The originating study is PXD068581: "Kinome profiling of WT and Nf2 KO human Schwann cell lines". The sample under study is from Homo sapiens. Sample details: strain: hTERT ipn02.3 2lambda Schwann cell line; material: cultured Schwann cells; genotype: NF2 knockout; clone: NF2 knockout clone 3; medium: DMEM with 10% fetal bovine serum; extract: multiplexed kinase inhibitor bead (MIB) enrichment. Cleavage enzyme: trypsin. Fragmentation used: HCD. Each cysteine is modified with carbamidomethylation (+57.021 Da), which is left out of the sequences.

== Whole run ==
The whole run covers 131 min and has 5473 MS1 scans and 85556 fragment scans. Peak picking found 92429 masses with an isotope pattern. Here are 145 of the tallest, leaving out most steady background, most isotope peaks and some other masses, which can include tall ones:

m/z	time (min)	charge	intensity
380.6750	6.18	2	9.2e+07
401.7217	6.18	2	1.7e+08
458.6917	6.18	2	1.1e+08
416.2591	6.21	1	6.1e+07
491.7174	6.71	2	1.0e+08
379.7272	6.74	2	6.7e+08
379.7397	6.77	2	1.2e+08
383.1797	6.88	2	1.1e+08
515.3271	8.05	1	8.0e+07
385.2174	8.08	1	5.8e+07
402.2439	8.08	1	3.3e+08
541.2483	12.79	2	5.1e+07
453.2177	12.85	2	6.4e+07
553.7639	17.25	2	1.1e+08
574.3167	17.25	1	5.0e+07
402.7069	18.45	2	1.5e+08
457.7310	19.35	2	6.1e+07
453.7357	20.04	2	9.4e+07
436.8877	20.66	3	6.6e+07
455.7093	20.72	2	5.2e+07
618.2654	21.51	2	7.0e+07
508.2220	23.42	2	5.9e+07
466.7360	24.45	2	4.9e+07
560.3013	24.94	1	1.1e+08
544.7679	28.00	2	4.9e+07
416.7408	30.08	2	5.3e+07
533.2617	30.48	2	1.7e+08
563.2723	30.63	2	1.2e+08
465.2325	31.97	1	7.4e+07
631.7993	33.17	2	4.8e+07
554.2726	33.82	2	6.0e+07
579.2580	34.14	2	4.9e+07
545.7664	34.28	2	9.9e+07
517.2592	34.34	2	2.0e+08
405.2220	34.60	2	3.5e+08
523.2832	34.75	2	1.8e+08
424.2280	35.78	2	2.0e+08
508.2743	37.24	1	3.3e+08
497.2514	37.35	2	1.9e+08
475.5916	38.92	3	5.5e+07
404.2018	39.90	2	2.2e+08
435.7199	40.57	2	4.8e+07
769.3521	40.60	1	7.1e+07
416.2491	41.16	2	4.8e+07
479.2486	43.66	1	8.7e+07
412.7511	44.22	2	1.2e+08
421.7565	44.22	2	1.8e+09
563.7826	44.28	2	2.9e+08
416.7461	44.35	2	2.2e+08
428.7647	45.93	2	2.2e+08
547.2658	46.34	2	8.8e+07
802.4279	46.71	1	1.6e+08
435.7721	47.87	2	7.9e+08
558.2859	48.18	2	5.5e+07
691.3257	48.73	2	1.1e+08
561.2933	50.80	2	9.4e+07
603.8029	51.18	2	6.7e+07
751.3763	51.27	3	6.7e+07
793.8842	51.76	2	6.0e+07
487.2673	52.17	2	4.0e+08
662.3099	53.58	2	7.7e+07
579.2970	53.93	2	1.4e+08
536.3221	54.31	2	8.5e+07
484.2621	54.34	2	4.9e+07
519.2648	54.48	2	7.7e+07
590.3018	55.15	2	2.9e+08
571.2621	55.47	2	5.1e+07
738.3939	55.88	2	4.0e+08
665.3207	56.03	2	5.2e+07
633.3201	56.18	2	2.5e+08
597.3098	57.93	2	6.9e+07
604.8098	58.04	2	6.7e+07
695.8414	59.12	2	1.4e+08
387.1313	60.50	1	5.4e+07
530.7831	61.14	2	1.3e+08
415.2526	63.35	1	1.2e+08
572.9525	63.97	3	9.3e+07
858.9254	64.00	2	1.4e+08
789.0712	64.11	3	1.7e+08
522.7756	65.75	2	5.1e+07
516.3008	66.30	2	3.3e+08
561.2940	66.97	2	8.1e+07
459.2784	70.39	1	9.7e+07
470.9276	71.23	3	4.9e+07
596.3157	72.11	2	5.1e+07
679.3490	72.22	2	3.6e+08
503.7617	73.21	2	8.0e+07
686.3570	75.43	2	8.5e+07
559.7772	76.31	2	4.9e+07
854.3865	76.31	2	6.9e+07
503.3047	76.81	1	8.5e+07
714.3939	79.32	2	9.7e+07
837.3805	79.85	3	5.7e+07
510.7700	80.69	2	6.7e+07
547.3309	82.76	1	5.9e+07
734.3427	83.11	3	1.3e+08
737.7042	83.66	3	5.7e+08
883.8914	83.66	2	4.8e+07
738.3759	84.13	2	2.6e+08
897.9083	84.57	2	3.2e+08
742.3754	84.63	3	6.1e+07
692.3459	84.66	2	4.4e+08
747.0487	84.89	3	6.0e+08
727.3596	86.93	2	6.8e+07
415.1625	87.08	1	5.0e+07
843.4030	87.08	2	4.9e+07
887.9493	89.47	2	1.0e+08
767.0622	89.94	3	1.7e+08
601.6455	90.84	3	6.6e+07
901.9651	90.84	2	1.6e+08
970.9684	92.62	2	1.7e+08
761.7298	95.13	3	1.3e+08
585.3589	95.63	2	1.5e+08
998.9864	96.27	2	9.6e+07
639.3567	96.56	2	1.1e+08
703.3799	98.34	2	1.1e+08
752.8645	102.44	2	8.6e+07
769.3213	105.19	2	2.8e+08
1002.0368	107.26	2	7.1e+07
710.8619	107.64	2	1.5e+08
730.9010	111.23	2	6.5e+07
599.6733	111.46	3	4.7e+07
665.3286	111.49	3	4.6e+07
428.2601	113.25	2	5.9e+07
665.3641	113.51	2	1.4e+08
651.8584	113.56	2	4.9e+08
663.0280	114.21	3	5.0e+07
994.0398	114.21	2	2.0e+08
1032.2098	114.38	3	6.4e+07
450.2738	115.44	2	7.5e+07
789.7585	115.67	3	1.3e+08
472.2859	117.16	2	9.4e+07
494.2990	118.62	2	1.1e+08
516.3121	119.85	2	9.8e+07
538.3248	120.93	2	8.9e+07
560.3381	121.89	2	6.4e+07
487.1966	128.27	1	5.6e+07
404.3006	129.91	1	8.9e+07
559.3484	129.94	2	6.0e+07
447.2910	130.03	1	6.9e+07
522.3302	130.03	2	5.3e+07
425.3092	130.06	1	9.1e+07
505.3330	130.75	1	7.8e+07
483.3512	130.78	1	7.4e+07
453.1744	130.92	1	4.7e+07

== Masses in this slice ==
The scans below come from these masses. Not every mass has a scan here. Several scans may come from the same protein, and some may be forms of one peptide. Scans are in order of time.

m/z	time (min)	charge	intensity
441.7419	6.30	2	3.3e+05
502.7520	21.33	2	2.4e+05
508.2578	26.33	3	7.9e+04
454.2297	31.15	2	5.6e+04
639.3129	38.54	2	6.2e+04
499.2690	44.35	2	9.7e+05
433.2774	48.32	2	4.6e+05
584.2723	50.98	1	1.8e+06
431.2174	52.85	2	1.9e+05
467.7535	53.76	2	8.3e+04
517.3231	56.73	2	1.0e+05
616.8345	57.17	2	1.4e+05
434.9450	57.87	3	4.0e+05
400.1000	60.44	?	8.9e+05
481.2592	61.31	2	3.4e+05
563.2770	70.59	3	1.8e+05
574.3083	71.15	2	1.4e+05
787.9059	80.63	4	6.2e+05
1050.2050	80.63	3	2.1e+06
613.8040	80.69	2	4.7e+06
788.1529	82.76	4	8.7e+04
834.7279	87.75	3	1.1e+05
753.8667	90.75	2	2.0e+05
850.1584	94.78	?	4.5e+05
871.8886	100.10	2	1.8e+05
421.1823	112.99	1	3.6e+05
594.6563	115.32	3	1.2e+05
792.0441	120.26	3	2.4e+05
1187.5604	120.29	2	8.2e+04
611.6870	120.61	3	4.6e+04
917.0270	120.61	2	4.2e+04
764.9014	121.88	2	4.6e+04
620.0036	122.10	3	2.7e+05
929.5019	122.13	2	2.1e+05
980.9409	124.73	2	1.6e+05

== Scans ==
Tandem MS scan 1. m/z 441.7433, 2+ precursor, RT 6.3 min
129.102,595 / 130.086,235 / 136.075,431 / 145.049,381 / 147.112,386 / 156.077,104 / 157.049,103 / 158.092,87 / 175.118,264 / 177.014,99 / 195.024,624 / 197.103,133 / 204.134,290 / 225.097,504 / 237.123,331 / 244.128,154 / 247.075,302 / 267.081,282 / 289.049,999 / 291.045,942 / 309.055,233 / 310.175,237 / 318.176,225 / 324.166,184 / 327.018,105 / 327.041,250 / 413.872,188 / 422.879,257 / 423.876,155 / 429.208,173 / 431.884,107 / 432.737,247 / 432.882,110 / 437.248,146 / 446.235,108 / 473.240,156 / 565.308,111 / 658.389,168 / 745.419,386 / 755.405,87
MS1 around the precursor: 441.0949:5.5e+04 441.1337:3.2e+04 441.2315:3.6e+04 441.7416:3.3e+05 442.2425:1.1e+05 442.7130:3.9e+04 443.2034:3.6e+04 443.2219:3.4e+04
Peak annotations: 147.11 [y1 +K], 204.13 [y2 +G], 318.18 [y3 +N], 446.24 [y4 +Q], 658.39 [y6 +VI], 745.42 [y7 +S], 225.10 [b2 +HS], 324.17 [b3 +V], 437.25 [b4 +I], 565.31 [b5 +Q], 129.10 [y1-H2O], 130.09 [y1-NH3], 429.21 [y4-NH3], 197.10 [a2], 432.74 [p-H2O++]
Peptide: HSVIQNGK
Match confidence: 99%
Source protein: MAP/microtubule affinity-regulating kinase 3 (MARK3, P27448)

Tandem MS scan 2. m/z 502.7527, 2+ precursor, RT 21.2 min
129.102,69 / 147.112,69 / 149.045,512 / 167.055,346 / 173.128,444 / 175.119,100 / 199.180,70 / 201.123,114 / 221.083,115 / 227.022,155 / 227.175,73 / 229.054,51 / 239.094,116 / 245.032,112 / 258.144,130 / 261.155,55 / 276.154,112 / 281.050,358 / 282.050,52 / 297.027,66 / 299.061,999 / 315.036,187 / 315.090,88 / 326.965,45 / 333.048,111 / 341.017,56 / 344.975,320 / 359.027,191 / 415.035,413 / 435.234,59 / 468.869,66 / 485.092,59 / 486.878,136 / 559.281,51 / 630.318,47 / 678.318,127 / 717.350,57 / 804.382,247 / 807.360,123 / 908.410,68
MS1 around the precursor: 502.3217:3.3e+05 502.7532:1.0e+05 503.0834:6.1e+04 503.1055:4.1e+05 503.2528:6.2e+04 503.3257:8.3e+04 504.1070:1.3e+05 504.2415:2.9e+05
Peak annotations: 175.12 [y1 +R], 559.28 [y5], 630.32 [y6 +A], 717.35 [y7 +S], 804.38 [y8 +S], 201.12 [b2 +SI], 173.13 [a2]
Peptide: SISSAATPDR
Match confidence: 90%
Source protein: MAP/microtubule affinity-regulating kinase 3 (MARK3, P27448)

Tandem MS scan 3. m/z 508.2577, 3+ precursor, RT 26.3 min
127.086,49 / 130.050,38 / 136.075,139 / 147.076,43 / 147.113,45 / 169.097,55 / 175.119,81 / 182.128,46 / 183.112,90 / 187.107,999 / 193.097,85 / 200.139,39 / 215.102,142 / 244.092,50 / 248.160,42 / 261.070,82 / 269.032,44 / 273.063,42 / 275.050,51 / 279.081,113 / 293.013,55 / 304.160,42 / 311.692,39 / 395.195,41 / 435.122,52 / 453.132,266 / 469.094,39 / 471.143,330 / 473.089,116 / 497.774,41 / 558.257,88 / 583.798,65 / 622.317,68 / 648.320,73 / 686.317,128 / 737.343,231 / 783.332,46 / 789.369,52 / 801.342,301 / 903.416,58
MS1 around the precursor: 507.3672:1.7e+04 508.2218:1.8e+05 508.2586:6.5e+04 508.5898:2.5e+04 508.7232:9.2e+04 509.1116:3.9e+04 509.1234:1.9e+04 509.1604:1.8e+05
Peak annotations: 175.12 [y1 +R], 311.69 [y5++], 497.77 [y9++], 583.80 [y11++ +GD], 648.32 [y12++ +E], 200.14 [a2]
Peptide: QVEGDAAETPPRPR
Match confidence: 85%
Source protein: Dual specificity mitogen-activated protein kinase kinase 1 (MAP2K1, Q02750)

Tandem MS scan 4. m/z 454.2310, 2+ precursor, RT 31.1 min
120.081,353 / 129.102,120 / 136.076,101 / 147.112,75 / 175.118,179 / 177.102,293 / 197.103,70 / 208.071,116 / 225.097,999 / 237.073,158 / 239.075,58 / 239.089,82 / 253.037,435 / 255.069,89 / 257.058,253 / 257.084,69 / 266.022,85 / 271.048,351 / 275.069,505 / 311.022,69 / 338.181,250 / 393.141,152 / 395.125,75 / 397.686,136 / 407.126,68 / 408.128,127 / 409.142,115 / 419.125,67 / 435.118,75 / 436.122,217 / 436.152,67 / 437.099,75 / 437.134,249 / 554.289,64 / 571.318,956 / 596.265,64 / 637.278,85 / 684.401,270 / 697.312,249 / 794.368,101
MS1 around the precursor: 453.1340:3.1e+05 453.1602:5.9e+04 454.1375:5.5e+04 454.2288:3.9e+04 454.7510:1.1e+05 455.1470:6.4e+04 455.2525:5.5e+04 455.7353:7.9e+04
Peak annotations: 175.12 [y1 +R], 596.27 [y4 +EYE], 697.31 [y5 +T], 794.37 [y6 +P], 397.69 [y6++], 136.08 [imm. Y]
Peptide: LPTEYER
Match confidence: 90%
Source protein: MAP/microtubule affinity-regulating kinase 3 (MARK3, P27448) (or a close relative)

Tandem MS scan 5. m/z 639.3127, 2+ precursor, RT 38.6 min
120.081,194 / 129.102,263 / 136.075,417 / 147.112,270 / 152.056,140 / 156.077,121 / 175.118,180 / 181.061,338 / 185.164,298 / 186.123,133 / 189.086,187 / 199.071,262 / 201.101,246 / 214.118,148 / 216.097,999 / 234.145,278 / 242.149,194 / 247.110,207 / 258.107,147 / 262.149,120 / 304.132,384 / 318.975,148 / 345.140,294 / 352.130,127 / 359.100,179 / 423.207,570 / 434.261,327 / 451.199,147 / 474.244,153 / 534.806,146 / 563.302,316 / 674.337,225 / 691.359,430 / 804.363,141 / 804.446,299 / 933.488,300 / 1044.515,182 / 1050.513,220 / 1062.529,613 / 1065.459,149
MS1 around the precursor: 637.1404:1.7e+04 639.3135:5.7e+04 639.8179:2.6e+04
Peak annotations: 147.11 [y1 +K], 234.15 [y2 +S], 434.26 [y4 +SL], 563.30 [y5 +E], 691.36 [y6 +Q], 804.45 [y7 +I], 933.49 [y8 +E], 1062.53 [y9 +E], 216.10 [b2 +SQ], 345.14 [b3 +E], 129.10 [y1-H2O], 674.34 [y6-NH3], 1044.52 [y9-H2O], 199.07 [b2-NH3], 242.15 [internal IQ], 258.11 [internal QE]
Peptide: SQEEIQESLSK
Match confidence: 99%
Source protein: MAP/microtubule affinity-regulating kinase 3 (MARK3, P27448)

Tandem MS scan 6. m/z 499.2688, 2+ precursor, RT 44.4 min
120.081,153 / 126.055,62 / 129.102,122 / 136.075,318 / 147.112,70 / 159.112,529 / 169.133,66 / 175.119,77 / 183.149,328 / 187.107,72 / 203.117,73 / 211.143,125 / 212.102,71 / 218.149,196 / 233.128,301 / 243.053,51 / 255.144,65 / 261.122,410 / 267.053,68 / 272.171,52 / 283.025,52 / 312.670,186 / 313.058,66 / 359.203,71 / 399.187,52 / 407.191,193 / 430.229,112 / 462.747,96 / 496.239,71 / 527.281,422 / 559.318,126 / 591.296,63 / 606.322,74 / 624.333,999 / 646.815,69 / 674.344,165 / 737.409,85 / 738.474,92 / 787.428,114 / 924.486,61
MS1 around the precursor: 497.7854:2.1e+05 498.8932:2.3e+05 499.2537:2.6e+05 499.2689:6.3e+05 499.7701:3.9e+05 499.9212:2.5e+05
Peak annotations: 147.11 [y1 +K], 218.15 [y2 +A], 430.23 [y4 +PD], 527.28 [y5 +P], 624.33 [y6 +P], 312.67 [y6++], 737.41 [y7 +I], 261.12 [b2 +YP], 129.10 [y1-H2O], 606.32 [y6-H2O], 233.13 [a2], 183.15 [internal PI-CO], 211.14 [internal PI], 407.19 [internal PPPD], 136.08 [imm. Y]
Peptide: YPIPPPDAK
Match confidence: 99%
Source protein: Dual specificity mitogen-activated protein kinase kinase 1 (MAP2K1, Q02750) (or a close relative)

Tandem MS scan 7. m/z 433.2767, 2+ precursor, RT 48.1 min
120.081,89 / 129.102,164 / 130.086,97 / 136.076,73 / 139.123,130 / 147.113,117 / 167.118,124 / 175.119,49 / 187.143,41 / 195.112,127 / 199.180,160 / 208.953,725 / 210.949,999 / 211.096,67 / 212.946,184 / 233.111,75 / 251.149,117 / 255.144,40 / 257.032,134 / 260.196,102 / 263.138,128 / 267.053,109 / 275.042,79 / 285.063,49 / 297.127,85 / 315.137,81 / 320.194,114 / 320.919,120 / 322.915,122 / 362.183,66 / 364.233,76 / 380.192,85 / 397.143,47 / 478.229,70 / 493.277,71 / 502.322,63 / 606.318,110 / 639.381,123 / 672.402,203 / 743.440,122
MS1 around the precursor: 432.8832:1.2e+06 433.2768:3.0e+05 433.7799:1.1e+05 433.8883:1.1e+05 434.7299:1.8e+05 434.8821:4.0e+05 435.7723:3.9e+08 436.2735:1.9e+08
Peak annotations: 147.11 [y1 +K], 260.20 [y2 +I], 502.32 [y4 +LE], 639.38 [y5 +H], 320.19 [y5++], 364.23 [b3 +LIH], 129.10 [y1-H2O], 130.09 [y1-NH3], 199.18 [a2]
Peptide: LIHLEIK
Match confidence: 95%
Source protein: Dual specificity mitogen-activated protein kinase kinase 1 (MAP2K1, Q02750) (or a close relative)

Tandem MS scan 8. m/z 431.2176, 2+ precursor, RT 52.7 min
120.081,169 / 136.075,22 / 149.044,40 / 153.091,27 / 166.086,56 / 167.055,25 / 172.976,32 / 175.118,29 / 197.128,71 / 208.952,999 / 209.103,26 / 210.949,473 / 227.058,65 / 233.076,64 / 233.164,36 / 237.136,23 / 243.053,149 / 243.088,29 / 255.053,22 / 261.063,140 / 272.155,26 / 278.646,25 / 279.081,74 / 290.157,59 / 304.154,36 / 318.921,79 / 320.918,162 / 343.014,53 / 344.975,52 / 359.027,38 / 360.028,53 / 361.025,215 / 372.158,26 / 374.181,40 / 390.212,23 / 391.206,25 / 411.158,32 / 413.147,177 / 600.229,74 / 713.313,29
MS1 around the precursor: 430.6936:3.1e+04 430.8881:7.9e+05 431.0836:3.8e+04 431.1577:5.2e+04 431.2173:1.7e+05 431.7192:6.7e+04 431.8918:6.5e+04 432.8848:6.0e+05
Peak annotations: no ion series assigned
Peptide: none found

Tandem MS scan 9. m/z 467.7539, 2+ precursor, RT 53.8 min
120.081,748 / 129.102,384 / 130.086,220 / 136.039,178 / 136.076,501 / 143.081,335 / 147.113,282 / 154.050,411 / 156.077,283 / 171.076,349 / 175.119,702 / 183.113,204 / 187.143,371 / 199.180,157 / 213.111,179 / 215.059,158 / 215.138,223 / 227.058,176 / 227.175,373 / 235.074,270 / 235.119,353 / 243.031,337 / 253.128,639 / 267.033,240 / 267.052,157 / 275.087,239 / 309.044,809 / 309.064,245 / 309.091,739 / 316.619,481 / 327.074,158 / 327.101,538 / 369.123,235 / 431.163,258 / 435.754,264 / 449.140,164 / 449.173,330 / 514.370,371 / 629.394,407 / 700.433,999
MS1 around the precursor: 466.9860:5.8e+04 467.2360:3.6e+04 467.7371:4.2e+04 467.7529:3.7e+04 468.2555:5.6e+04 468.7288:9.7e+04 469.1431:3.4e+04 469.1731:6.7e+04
Peak annotations: 175.12 [y1 +R], 514.37 [y4 +ILL], 629.39 [y5 +D], 700.43 [y6 +A], 235.07 [b2 +SM(+15.99)], 171.08 [b2-CH4SO], 435.75 [p-CH4SO++]
Peptide: SM(+15.99)ADILLR
Match confidence: 99%
Source protein: Protein VAC14 homolog (VAC14, Q08AM6)

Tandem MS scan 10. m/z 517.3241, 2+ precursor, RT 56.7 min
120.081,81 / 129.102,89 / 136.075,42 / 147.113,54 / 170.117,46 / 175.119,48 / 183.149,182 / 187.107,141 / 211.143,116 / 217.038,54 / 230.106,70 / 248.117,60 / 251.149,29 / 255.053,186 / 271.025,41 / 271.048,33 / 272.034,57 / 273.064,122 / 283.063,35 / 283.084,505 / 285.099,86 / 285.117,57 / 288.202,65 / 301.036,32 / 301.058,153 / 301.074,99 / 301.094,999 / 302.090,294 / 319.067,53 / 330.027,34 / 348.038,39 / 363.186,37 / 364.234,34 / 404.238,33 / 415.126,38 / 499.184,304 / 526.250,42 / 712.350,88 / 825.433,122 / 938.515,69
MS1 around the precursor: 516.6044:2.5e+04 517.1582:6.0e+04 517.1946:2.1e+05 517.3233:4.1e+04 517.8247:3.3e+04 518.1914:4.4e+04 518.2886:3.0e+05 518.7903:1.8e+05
Peak annotations: 187.11 [y2 +PA], 404.24 [y7++], 364.23 [b3 +LIH]
Peptide: LIHLEIKPA
Match confidence: 30%
Source protein: Dual specificity mitogen-activated protein kinase kinase 1 (MAP2K1, Q02750) (or a close relative), if the peptide is right

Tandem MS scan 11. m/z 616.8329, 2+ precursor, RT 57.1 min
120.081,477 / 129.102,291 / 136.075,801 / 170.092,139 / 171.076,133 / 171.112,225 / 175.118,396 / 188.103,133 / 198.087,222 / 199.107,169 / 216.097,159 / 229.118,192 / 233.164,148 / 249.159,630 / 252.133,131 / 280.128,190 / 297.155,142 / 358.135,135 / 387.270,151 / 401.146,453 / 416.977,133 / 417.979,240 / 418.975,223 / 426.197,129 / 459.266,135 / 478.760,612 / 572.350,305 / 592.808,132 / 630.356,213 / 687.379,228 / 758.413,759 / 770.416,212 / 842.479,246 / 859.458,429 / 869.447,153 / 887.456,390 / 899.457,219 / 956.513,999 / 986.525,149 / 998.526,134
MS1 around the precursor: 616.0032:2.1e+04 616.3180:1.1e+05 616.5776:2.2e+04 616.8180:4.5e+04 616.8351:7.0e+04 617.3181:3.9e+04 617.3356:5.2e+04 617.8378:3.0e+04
Peak annotations: 175.12 [y1 +R], 387.27 [y3 +VL], 630.36 [y5 +QD], 758.41 [y6 +Q], 859.46 [y7 +T], 956.51 [y8 +P], 478.76 [y8++], 249.16 [a2], 171.11 [internal PT-CO], 199.11 [internal PT], 136.08 [imm. Y]
Peptide: YIPTQQDVLR
Match confidence: 98%
Source protein: Guanine nucleotide-binding protein G(i) subunit alpha-2 (GNAI2, P04899) (or a close relative)

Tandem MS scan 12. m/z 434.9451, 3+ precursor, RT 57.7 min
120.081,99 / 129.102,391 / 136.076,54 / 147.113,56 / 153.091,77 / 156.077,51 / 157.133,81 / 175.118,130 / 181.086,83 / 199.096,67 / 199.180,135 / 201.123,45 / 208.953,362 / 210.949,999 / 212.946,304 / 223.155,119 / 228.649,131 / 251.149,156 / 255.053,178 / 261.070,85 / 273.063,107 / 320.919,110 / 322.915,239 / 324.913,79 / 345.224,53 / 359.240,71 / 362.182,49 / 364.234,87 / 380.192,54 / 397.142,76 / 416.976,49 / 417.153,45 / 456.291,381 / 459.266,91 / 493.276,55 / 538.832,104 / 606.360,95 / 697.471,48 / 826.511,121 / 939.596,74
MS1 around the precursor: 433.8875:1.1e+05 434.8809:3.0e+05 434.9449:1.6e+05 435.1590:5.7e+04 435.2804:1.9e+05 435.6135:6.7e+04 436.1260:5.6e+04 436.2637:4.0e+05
Compared with scan 7, the neutral mass is about 437.27 Da heavier. The peaks in common include scan 7's b3. Moved by the same mass, divided by the ion's charge: scan 7's y2 to 697.47 (y6 here), y4 to 939.60 (y8 here), y5++ to 538.83 (y9++ here).
Peak annotations: 175.12 [y1 +R], 359.24 [y3 +AI], 456.29 [y4 +P], 228.65 [y4++], 697.47 [y6 +IK], 826.51 [y7 +E], 939.60 [y8 +L], 538.83 [y9++ +H], 364.23 [b3 +LIH], 606.36 [b5 +LE], 199.18 [a2], 362.18 [internal HLE-H2O], 380.19 [internal HLE], 493.28 [internal IHLE]
Peptide: LIHLEIKPAIR
Match confidence: 99%
Source protein: Dual specificity mitogen-activated protein kinase kinase 1 (MAP2K1, Q02750) (or a close relative)

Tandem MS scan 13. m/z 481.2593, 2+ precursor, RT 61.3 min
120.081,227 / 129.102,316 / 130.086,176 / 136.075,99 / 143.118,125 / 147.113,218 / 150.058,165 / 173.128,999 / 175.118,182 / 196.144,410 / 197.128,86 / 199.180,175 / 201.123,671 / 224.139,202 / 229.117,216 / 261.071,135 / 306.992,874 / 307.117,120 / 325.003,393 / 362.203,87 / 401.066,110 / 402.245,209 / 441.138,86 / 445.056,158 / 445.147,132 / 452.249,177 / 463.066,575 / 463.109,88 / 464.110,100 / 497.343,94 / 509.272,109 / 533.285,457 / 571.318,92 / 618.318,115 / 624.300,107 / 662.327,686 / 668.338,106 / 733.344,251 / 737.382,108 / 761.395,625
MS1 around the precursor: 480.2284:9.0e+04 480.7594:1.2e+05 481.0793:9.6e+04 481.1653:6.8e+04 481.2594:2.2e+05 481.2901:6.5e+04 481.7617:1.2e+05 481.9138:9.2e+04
Peak annotations: 175.12 [y1 +R], 402.25 [y4 +AVG], 533.29 [y5 +M], 662.33 [y6 +E], 761.40 [y7 +V], 201.12 [b2 +SL], 173.13 [a2]
Peptide: SLVEMAVGR
Match confidence: 99%
Source protein: Dual specificity mitogen-activated protein kinase kinase 1 (MAP2K1, Q02750)

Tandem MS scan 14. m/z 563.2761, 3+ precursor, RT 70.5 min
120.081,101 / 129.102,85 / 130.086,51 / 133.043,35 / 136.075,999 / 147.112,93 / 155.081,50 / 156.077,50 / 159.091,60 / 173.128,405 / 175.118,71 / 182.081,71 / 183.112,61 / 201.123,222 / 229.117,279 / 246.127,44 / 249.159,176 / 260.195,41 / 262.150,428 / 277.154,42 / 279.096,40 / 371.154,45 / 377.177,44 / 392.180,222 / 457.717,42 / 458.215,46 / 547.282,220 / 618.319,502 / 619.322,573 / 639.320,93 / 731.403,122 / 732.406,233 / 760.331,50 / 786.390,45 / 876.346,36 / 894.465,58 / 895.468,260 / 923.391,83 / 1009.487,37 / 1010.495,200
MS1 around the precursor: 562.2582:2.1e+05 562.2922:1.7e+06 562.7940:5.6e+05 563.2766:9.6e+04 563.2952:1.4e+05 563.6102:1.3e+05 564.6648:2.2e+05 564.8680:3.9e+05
Peak annotations: 175.12 [y1 +R], 639.32 [y5], 786.39 [y6 +F], 201.12 [b2 +SL], 183.11 [b2-H2O], 173.13 [a2], 120.08 [imm. F], 133.04 [imm. C(cam)]
Peptide: SLCLSNGGIFPETHR
Match confidence: 70%
Source protein: Mesoderm-specific transcript homolog protein (MEST, Q5EB52), if the peptide is right

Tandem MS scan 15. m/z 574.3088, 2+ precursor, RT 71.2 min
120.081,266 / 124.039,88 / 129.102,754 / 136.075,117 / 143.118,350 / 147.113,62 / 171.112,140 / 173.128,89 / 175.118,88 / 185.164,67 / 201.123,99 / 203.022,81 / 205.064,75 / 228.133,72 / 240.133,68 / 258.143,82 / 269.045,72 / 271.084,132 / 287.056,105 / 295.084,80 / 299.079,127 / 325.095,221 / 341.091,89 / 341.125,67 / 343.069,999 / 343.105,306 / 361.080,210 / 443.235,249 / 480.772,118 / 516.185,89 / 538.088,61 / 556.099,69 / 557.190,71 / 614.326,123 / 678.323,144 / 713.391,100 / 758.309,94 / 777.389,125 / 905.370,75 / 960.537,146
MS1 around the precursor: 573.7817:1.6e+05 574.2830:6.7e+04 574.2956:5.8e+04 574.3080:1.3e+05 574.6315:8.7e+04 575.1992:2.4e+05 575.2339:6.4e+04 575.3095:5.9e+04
Peak annotations: 175.12 [y1 +R], 678.32 [y6], 777.39 [y7 +V], 171.11 [b2 +GL], 258.14 [b3 +S], 614.33 [y6-CH4SO], 713.39 [y7-CH4SO], 240.13 [b3-H2O], 143.12 [a2]
Peptide: GLSLVEM(+15.99)AVGR
Match confidence: 85%
Source protein: Dual specificity mitogen-activated protein kinase kinase 1 (MAP2K1, Q02750)

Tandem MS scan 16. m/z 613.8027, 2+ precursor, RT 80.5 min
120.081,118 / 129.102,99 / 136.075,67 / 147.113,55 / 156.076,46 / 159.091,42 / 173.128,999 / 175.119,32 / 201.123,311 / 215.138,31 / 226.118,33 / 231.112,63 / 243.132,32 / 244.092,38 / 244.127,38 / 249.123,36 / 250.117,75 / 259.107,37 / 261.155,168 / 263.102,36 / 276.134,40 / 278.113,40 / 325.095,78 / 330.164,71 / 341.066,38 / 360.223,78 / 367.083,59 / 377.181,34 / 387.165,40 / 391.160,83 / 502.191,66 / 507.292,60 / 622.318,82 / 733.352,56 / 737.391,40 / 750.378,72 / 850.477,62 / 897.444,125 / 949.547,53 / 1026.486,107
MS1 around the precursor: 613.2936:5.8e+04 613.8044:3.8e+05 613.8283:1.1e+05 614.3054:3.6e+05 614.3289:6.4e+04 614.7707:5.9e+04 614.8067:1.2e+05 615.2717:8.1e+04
Peak annotations: 147.11 [y1 +K], 261.16 [y2 +N], 360.22 [y3 +V], 507.29 [y4 +F], 622.32 [y5 +D], 750.38 [y6 +Q], 897.44 [y7 +F], 1026.49 [y8 +E], 201.12 [b2 +SL], 330.16 [b3 +E], 129.10 [y1-H2O], 244.13 [y2-NH3], 733.35 [y6-NH3], 173.13 [a2], 215.14 [internal LE-CO], 243.13 [internal LE], 244.09 [internal QD], 263.10 [internal DF], 276.13 [internal FQ], 391.16 [internal FQD], 120.08 [imm. F]
Peptide: SLEFQDFVNK
Match confidence: 99%
Source protein: Dual specificity mitogen-activated protein kinase kinase 1 (MAP2K1, Q02750)

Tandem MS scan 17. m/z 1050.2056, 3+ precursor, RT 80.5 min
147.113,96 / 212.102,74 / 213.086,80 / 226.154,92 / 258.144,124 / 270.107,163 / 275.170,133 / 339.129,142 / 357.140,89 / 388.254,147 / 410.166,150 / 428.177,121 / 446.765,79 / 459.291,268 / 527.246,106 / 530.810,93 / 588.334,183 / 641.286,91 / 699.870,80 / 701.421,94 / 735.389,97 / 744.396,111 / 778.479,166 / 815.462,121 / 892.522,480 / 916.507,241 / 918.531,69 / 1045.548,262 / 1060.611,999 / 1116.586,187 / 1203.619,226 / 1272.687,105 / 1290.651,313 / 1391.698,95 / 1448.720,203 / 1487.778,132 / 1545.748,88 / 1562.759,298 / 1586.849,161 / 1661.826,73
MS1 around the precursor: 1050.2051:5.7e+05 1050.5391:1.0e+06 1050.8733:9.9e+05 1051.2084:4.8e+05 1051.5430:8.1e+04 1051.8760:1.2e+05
Peak annotations: 147.11 [y1 +K], 275.17 [y2 +Q], 388.25 [y3 +L], 459.29 [y4 +A], 588.33 [y5 +E], 701.42 [y6 +L], 815.46 [y7 +N], 916.51 [y8 +T], 1045.55 [y9 +E], 1116.59 [y10 +A], 1203.62 [y11 +S], 1290.65 [y12 +S], 1391.70 [y13 +T], 1448.72 [y14 +G], 1562.76 [y15 +N], 1661.83 [y16 +V], 226.15 [b2 +KP], 778.48 [b7], 892.52 [b8 +N], 446.77 [b8++], 1060.61 [b10 +PA], 530.81 [b10++], 1272.69 [b12 +PD], 1487.78 [b15 +GSA], 744.40 [b15++], 1586.85 [b16 +V], 258.14 [y2-NH3], 699.87 [b14-H2O++], 735.39 [b15-H2O++], 212.10 [internal NP], 213.09 [internal PD], 270.11 [internal PDG], 357.14 [internal PDGS], 428.18 [internal PDGSA], 527.25 [internal PDGSAV]
Peptide: KPTPIQLNPAPDGSAVNGTSSAETNLEALQK
Match confidence: 99%
Source protein: Dual specificity mitogen-activated protein kinase kinase 1 (MAP2K1, Q02750)

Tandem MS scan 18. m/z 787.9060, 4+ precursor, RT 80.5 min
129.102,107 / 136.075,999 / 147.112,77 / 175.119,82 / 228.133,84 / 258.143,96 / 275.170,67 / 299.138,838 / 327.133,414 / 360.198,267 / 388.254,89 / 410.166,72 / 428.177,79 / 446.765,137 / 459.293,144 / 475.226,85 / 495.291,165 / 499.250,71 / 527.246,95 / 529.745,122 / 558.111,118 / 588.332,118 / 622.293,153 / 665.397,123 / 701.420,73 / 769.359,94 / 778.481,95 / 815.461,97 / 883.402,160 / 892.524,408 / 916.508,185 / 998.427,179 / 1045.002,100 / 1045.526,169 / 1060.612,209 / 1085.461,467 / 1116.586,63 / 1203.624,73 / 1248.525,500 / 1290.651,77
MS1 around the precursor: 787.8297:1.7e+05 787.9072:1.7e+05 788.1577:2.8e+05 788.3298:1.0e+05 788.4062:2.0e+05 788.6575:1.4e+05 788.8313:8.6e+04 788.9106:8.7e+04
Same neutral mass as scan 17, at another charge and at about the same time. Recurring here: scan 17's y4, y5, y6, y7, y8, y10, y11 and y12.
Peak annotations: 147.11 [y1 +K], 275.17 [y2 +Q], 388.25 [y3 +L], 459.29 [y4 +A], 588.33 [y5 +E], 701.42 [y6 +L], 815.46 [y7 +N], 916.51 [y8 +T], 1116.59 [y10 +AE], 1203.62 [y11 +S], 1290.65 [y12 +S], 1045.00 [y21++], 665.40 [b6], 778.48 [b7 +L], 892.52 [b8 +N], 446.77 [b8++], 495.29 [b9++ +P], 1060.61 [b10 +A], 129.10 [y1-H2O], 258.14 [y2-NH3], 428.18 [internal PDGSA], 527.25 [internal PDGSAV]
Peptide: KPTPIQLNPAPDGSAVNGTSSAETNLEALQK
Match confidence: 99%
Source protein: Dual specificity mitogen-activated protein kinase kinase 1 (MAP2K1, Q02750)
Likely co-fragmented peptide: YYYSDNFFDGQR (2+, m/z 787.83): 175.12 [y1], 327.13 [b2], 360.20 [y3], 475.23 [y4], 622.29 [y5], 769.36 [y6], 883.40 [y7], 998.43 [y8], 1085.46 [y9], 1248.53 [y10]

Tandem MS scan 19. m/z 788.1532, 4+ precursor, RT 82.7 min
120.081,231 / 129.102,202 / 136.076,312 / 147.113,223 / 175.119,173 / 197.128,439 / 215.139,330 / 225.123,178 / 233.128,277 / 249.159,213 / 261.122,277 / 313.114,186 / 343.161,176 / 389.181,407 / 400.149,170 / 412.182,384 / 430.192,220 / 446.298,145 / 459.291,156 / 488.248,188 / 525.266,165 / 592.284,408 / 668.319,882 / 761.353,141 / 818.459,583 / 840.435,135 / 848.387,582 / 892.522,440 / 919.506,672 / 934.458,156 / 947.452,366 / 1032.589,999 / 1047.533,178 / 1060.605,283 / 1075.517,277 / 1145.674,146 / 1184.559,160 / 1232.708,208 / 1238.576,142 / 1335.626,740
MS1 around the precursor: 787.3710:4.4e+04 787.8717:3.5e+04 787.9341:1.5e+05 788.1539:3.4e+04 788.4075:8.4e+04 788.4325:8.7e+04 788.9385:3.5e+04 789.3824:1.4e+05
Peak annotations: 147.11 [y1 +K], 459.29 [y4 +ALQ], 892.52 [b8], 1060.61 [b10 +PA], 129.10 [y1-H2O]
Peptide: KPTPIQLNPAPDGSAVN(+0.98)GTSSAETNLEALQK
Match confidence: 45%
Next best: KPTPIQLNPAPDGSAVNGTSSAETN(+0.98)LEALQK - 5%
Same sequence; the site is what is uncertain.
Source protein: Dual specificity mitogen-activated protein kinase kinase 1 (MAP2K1, Q02750), if the peptide is right

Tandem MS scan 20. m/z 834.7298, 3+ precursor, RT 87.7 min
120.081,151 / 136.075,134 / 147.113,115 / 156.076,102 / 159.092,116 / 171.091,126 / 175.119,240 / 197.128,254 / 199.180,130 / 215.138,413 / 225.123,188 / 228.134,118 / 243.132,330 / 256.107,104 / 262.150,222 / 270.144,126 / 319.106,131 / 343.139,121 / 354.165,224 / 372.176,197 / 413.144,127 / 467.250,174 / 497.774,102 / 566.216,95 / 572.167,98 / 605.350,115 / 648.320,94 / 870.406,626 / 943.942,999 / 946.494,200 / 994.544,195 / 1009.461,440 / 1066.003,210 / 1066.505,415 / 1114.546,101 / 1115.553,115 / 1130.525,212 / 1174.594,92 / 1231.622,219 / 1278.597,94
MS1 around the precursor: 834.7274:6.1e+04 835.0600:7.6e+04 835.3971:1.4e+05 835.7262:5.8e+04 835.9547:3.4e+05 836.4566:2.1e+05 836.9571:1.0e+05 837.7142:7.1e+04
Against scan 3, the neutral mass is about 979.42 Da heavier. The peaks in common include that scan's y1, y9++ and y12++.
Peak annotations: 175.12 [y1 +R], 994.54 [y9], 497.77 [y9++], 648.32 [y12++ +EGD], 870.41 [y16++], 943.94 [y17++ +F], 1009.46 [y18++ +M], 1066.00 [y19++ +L], 1130.53 [y20++ +E], 243.13 [b2 +EL], 372.18 [b3 +E], 605.35 [y5-NH3], 1278.60 [y12-NH3], 225.12 [b2-H2O], 354.17 [b3-H2O], 467.25 [b4-H2O], 215.14 [a2], 228.13 [internal QV], 120.08 [imm. F], 1066.51 [y19++ isotope]
Peptide: ELELMFGCQVEGDAAETPPRPR
Match confidence: 90%
Source protein: Dual specificity mitogen-activated protein kinase kinase 1 (MAP2K1, Q02750)

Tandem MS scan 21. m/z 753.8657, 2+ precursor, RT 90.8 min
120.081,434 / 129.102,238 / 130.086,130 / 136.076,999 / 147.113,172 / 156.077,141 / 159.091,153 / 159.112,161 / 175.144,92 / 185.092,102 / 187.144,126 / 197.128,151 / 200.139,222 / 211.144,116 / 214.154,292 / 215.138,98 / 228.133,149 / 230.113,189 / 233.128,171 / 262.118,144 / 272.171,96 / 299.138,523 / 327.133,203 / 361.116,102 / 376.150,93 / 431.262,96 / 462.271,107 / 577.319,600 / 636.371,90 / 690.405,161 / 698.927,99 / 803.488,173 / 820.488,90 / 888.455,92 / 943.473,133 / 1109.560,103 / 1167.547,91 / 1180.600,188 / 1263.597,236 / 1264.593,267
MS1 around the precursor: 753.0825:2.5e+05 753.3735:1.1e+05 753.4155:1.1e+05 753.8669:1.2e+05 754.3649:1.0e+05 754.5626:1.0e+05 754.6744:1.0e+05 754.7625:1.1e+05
Peak annotations: 147.11 [y1 +K], 636.37 [y5], 820.49 [y7 +AL], 1109.56 [y9 +CE], 1180.60 [y10 +A], 327.13 [b2 +YY], 129.10 [y1-H2O], 130.09 [y1-NH3], 299.14 [a2], 361.12 [internal ACE], 136.08 [imm. Y]
Peptide: YYACEALYNIVK
Match confidence: 90%
Source protein: Protein VAC14 homolog (VAC14, Q08AM6)

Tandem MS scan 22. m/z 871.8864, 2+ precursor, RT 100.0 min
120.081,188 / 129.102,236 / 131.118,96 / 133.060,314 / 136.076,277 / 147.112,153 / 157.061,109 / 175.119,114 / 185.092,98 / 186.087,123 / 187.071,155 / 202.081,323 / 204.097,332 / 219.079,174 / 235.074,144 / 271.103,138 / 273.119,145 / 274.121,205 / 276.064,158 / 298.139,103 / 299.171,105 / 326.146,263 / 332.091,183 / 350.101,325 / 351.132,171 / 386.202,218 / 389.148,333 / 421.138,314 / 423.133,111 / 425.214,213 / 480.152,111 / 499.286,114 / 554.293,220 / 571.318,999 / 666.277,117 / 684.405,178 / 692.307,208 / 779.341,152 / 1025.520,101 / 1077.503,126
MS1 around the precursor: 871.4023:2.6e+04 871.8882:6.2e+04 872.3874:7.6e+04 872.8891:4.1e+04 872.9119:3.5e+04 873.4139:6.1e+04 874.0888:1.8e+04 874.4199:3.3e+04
Peak annotations: 133.06 [y1 +N], 204.10 [y2 +A], 351.13 [y3 +M(+15.99)], 666.28 [y6 +IDS], 274.12 [b2 +LC], 389.15 [b3 +D], 692.31 [b6 +FGV], 779.34 [b7 +S], 1077.50 [b10 +GQL], 186.09 [y2-H2O], 187.07 [y2-NH3], 421.14 [y4-NH3], 273.12 [internal SGQ], 299.17 [internal GQL], 332.09 [internal DSM(+15.99)-H2O], 350.10 [internal DSM(+15.99)], 386.20 [internal SGQL], 423.13 [internal CDF], 480.15 [internal CDFG], 120.08 [imm. F]
Peptide: LCDFGVSGQLIDSM(+15.99)AN
Match confidence: 99%
Source protein: Dual specificity mitogen-activated protein kinase kinase 1 (MAP2K1, Q02750) (or a close relative)

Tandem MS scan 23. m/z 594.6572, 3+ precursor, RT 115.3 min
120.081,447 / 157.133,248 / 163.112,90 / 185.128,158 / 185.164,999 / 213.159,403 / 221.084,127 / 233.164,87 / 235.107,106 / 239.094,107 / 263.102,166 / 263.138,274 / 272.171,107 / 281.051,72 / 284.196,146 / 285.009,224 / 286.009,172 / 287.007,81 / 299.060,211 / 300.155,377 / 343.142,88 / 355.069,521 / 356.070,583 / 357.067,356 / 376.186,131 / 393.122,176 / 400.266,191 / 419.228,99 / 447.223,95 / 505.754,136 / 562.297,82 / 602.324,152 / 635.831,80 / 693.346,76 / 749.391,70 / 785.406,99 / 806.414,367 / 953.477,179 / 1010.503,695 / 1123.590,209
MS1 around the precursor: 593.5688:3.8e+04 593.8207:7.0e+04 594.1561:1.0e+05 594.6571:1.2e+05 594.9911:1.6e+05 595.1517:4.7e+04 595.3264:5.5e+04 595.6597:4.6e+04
Peak annotations: 272.17 [y2 +PR], 400.27 [y3 +K], 602.32 [y5 +SD], 749.39 [y6 +F], 806.41 [y7 +G], 953.48 [y8 +F], 1010.50 [y9 +G], 505.75 [y9++], 1123.59 [y10 +L], 562.30 [y10++], 635.83 [y11++ +F], 693.35 [y12++ +D], 785.41 [y14++ +AL], 213.16 [b2 +VI], 284.20 [b3 +A], 185.16 [a2], 157.13 [internal IA-CO], 185.13 [internal IA], 235.11 [internal FS], 263.10 [internal DF], 300.16 [internal ALD], 376.19 [internal LDF], 447.22 [internal ALDF], 120.08 [imm. F]
Peptide: VIALDFLGFGFSDKPR
Match confidence: 99%
Source protein: Mesoderm-specific transcript homolog protein (MEST, Q5EB52)

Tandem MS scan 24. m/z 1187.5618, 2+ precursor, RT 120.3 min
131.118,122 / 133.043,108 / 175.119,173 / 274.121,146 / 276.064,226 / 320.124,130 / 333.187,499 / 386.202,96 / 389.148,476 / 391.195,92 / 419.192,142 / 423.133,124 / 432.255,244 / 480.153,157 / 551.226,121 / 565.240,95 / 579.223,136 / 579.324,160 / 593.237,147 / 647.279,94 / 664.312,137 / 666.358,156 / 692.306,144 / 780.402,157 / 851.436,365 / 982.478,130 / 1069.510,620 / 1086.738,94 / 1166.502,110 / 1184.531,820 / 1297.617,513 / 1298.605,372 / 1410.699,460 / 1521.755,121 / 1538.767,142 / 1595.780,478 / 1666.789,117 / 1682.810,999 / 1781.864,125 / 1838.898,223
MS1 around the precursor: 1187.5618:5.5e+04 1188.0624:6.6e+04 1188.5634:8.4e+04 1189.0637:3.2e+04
Relative to scan 22, the neutral mass is about 631.35 Da heavier. The peaks in common include scan 22's b2, b3 and b6. Shifted by that mass: that scan's y3 to 982.48 (y9 here), y6 to 1297.62 (y12 here).
Peak annotations: 175.12 [y1 +R], 333.19 [y3 +GT], 432.26 [y4 +V], 579.32 [y5 +F], 666.36 [y6 +S], 780.40 [y7 +N], 851.44 [y8 +A], 982.48 [y9 +M], 1069.51 [y10 +S], 1184.53 [y11 +D], 1297.62 [y12 +I], 1410.70 [y13 +L], 1538.77 [y14 +Q], 1595.78 [y15 +G], 1682.81 [y16 +S], 1781.86 [y17 +V], 1838.90 [y18 +G], 274.12 [b2 +LC], 389.15 [b3 +D], 593.24 [b5 +FG], 692.31 [b6 +V], 565.24 [a5], 664.31 [a6], 276.06 [internal CD], 320.12 [internal DFG], 386.20 [internal SGQL], 391.20 [internal FGVS], 419.19 [internal DFGV], 423.13 [internal CDF], 480.15 [internal CDFG], 133.04 [imm. C(cam)]
Peptide: LCDFGVSGQLIDSMANSFVGTR
Match confidence: 99%
Source protein: Dual specificity mitogen-activated protein kinase kinase 1 (MAP2K1, Q02750) (or a close relative)

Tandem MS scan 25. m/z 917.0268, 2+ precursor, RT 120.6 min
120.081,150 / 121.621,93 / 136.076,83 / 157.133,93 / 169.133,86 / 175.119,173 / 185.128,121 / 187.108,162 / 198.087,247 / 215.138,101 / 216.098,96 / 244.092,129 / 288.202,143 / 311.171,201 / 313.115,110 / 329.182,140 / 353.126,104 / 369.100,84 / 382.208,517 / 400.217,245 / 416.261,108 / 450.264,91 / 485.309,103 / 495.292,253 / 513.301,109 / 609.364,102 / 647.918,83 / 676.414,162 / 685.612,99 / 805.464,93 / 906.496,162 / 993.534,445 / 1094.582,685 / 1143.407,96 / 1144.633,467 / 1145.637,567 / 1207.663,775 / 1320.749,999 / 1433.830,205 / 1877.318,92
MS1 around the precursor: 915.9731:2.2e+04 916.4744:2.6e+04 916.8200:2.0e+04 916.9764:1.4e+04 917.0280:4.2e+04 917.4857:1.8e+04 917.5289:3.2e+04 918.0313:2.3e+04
Peak annotations: 175.12 [y1 +R], 288.20 [y2 +L], 416.26 [y3 +Q], 676.41 [y5 +LF], 906.50 [y7 +TE], 993.53 [y8 +S], 1094.58 [y9 +T], 1207.66 [y10 +L], 1320.75 [y11 +L], 1433.83 [y12 +I], 185.13 [b2 +AL], 400.22 [b4 +NT], 513.30 [b5 +I], 382.21 [b4-H2O], 495.29 [b5-H2O], 609.36 [b6-NH3], 157.13 [a2], 485.31 [a5], 198.09 [internal NT-H2O], 215.14 [internal TI], 216.10 [internal NT], 311.17 [internal LNT-H2O], 329.18 [internal LNT], 120.08 [imm. F]
Peptide: ALNTILLTSTELFQLR
Match confidence: 99%
Source protein: Protein VAC14 homolog (VAC14, Q08AM6)

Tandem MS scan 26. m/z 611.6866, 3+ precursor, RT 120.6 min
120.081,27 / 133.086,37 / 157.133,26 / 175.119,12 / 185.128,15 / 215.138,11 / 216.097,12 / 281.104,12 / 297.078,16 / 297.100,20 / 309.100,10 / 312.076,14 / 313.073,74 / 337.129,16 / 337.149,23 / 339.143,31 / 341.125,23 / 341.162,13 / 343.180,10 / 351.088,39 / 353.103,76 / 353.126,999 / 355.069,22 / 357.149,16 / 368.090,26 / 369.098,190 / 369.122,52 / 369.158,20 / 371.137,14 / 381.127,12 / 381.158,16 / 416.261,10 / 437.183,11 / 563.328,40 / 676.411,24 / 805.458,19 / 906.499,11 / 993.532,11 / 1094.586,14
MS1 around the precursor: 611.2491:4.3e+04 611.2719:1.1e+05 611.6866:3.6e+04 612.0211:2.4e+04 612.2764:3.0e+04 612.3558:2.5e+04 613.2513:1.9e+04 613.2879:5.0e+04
Same neutral mass as scan 25, in a different charge state and at about the same time. Shared peaks include that scan's b2, y1, y3, y5, y7, y8 and y9.
Peak annotations: 175.12 [y1 +R], 416.26 [y3 +QL], 563.33 [y4 +F], 676.41 [y5 +L], 805.46 [y6 +E], 906.50 [y7 +T], 993.53 [y8 +S], 1094.59 [y9 +T], 185.13 [b2 +AL], 157.13 [a2], 120.08 [imm. F]
Peptide: ALNTILLTSTELFQLR
Match confidence: 90%
Source protein: Protein VAC14 homolog (VAC14, Q08AM6)

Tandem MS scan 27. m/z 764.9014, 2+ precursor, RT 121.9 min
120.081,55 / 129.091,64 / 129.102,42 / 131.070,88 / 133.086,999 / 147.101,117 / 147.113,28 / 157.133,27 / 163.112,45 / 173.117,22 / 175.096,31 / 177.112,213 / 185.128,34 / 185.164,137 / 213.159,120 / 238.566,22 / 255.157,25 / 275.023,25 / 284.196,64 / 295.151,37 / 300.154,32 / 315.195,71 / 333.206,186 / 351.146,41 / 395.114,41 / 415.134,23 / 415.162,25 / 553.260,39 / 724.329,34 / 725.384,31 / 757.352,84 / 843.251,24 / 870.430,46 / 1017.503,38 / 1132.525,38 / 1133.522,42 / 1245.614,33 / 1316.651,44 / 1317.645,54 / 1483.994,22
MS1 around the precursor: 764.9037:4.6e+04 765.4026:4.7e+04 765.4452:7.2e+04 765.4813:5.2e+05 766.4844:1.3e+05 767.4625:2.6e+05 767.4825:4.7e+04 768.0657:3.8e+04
Compared with scan 23, the neutral mass is about 253.16 Da lighter. Recurring here: scan 23's b2 and b3. Moved by the same mass: scan 23's y7 to 553.26 (y5 here), y9 to 757.35 (y7 here), y10 to 870.43 (y8 here).
Peak annotations: 147.11 [y1 +K], 553.26 [y5], 757.35 [y7 +GF], 870.43 [y8 +L], 1017.50 [y9 +F], 1132.53 [y10 +D], 1245.61 [y11 +L], 1316.65 [y12 +A], 213.16 [b2 +VI], 284.20 [b3 +A], 129.10 [y1-H2O], 185.16 [a2], 300.15 [internal ALD], 120.08 [imm. F], 1133.52 [y10 isotope], 1317.65 [y12 isotope]
Peptide: VIALDFLGFGFSDK
Match confidence: 99%
Source protein: Mesoderm-specific transcript homolog protein (MEST, Q5EB52)

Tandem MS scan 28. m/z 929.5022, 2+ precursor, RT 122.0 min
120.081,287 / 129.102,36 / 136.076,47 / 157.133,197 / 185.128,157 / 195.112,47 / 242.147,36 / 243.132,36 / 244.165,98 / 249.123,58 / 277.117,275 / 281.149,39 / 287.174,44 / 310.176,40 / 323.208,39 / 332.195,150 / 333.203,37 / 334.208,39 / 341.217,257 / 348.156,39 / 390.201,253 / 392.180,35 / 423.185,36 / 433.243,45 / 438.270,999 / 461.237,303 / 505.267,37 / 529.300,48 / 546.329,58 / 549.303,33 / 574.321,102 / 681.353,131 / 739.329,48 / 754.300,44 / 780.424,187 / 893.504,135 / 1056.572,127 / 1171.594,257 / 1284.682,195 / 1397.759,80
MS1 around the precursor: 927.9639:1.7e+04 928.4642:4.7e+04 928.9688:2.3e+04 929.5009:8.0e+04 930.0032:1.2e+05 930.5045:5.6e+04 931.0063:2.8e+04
Peak annotations: 244.17 [y2 +PK], 341.22 [y3 +P], 438.27 [y4 +P], 681.35 [y6 +NE], 780.42 [y7 +V], 893.50 [y8 +I], 1056.57 [y9 +Y], 1171.59 [y10 +D], 1284.68 [y11 +L], 1397.76 [y12 +L], 185.13 [b2 +AI], 332.20 [b3 +F], 461.24 [b4 +E], 574.32 [b5 +L], 129.10 [y1-H2O], 323.21 [y3-H2O], 549.30 [y5-H2O], 157.13 [a2], 433.24 [a4], 546.33 [a5], 195.11 [internal PP], 243.13 [internal EL], 249.12 [internal FE-CO], 277.12 [internal FE], 390.20 [internal IFE], 392.18 [internal LDY], 505.27 [internal LLDY], 120.08 [imm. F], 136.08 [imm. Y]
Peptide: AIFELLDYIVNEPPPK
Match confidence: 99%
Source protein: Dual specificity mitogen-activated protein kinase kinase 1 (MAP2K1, Q02750) (or a close relative)

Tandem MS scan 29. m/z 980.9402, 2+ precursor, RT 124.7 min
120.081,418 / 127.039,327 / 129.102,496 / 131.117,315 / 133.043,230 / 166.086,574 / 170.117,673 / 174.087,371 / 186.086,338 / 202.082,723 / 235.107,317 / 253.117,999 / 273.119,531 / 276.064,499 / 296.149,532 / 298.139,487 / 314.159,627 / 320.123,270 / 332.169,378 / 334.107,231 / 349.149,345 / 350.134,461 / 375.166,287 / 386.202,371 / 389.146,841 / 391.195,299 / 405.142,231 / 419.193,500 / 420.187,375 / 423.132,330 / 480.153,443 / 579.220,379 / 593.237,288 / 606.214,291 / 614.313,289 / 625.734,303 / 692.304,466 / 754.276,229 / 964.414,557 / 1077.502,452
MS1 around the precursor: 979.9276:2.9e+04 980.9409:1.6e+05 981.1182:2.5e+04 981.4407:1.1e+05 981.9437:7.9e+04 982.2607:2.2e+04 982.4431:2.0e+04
Compared with scan 24, the neutral mass is about 413.24 Da lighter. Recurring here: that scan's b3, b5 and b6. Shifted by that mass: scan 24's y5 to 166.09 (y1 here), y6 to 253.12 (y2 here).
Peak annotations: 166.09 [y1 +F], 253.12 [y2 +S], 389.15 [b3 +LCD], 593.24 [b5 +FG], 692.30 [b6 +V], 964.41 [b9 +SGQ], 1077.50 [b10 +L], 235.11 [y2-H2O], 349.15 [y3-H2O], 350.13 [y3-NH3], 420.19 [y4-H2O], 754.28 [y7-NH3], 273.12 [internal SGQ], 320.12 [internal DFG], 334.11 [internal DSM], 386.20 [internal SGQL], 391.20 [internal FGVS], 405.14 [internal DSMA], 419.19 [internal DFGV], 423.13 [internal CDF], 480.15 [internal CDFG], 120.08 [imm. F], 133.04 [imm. C(cam)]
Peptide: LCDFGVSGQLIDSMANSF
Match confidence: 90%
Source protein: Dual specificity mitogen-activated protein kinase kinase 1 (MAP2K1, Q02750) (or a close relative)

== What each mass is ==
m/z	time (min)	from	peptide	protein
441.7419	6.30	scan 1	HSVIQNGK	MARK3
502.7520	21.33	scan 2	SISSAATPDR	MARK3
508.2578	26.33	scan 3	QVEGDAAETPPRPR	MAP2K1
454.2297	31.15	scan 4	LPTEYER	MARK3 (or a close relative)
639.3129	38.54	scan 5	SQEEIQESLSK	MARK3
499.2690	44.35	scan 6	YPIPPPDAK	MAP2K1 (or a close relative)
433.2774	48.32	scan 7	LIHLEIK	MAP2K1 (or a close relative)
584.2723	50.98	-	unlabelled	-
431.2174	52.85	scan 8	unlabelled	-
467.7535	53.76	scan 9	SM(+15.99)ADILLR	VAC14
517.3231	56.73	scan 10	LIHLEIKPA (only a guess)	MAP2K1 (or a close relative), if the peptide is right
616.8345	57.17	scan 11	YIPTQQDVLR	GNAI2 (or a close relative)
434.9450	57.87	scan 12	LIHLEIKPAIR	MAP2K1 (or a close relative)
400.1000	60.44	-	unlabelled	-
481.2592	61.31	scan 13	SLVEMAVGR	MAP2K1
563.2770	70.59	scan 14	SLCLSNGGIFPETHR (uncertain)	MEST, if the peptide is right
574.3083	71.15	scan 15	GLSLVEM(+15.99)AVGR	MAP2K1
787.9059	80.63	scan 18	KPTPIQLNPAPDGSAVNGTSSAETNLEALQK	MAP2K1
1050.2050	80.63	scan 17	KPTPIQLNPAPDGSAVNGTSSAETNLEALQK	MAP2K1
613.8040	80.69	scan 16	SLEFQDFVNK	MAP2K1
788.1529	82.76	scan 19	KPTPIQLNPAPDGSAVN(+0.98)GTSSAETNLEALQK (only a guess)	MAP2K1, if the peptide is right
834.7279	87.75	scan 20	ELELMFGCQVEGDAAETPPRPR	MAP2K1
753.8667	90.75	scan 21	YYACEALYNIVK	VAC14
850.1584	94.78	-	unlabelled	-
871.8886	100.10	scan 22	LCDFGVSGQLIDSM(+15.99)AN	MAP2K1 (or a close relative)
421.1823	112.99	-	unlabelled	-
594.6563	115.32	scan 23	VIALDFLGFGFSDKPR	MEST
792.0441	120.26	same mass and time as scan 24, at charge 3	LCDFGVSGQLIDSMANSFVGTR	MAP2K1 (or a close relative)
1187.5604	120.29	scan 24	LCDFGVSGQLIDSMANSFVGTR	MAP2K1 (or a close relative)
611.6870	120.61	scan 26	ALNTILLTSTELFQLR	VAC14
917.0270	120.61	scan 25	ALNTILLTSTELFQLR	VAC14
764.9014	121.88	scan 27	VIALDFLGFGFSDK	MEST
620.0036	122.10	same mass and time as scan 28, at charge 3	AIFELLDYIVNEPPPK	MAP2K1 (or a close relative)
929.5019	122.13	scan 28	AIFELLDYIVNEPPPK	MAP2K1 (or a close relative)
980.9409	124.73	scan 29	LCDFGVSGQLIDSMANSF	MAP2K1 (or a close relative)

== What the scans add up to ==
- Scans 1, 2, 4 and 5: 4 peptides of MAP/microtubule affinity-regulating kinase 3 (MARK3, P27448). These scans cover residues 341-351, 519-526, 543-552 and 625-631 of its 753 residues. 1 of the peptides could also come from a close relative.
- Scans 3, 6, 7, 12, 13, 15, 16, 17, 18, 20, 22, 24, 28 and 29: 13 peptides of Dual specificity mitogen-activated protein kinase kinase 1 (MAP2K1, Q02750). These scans cover residues 5-35, 98-108, 206-227, 250-291, 309-324 and 331-340 of its 393 residues. 7 of the peptides could also come from a close relative. Scans 10 and 19 may belong here too.
- Scans 9, 21, 25 and 26: 3 peptides of Protein VAC14 homolog (VAC14, Q08AM6). These scans cover residues 111-122, 568-575 and 588-603 of its 782 residues.
- Scans 23 and 27: 2 peptides of Mesoderm-specific transcript homolog protein (MEST, Q5EB52). These scans cover residues 99-114 of its 335 residues. Scan 14 may belong here too.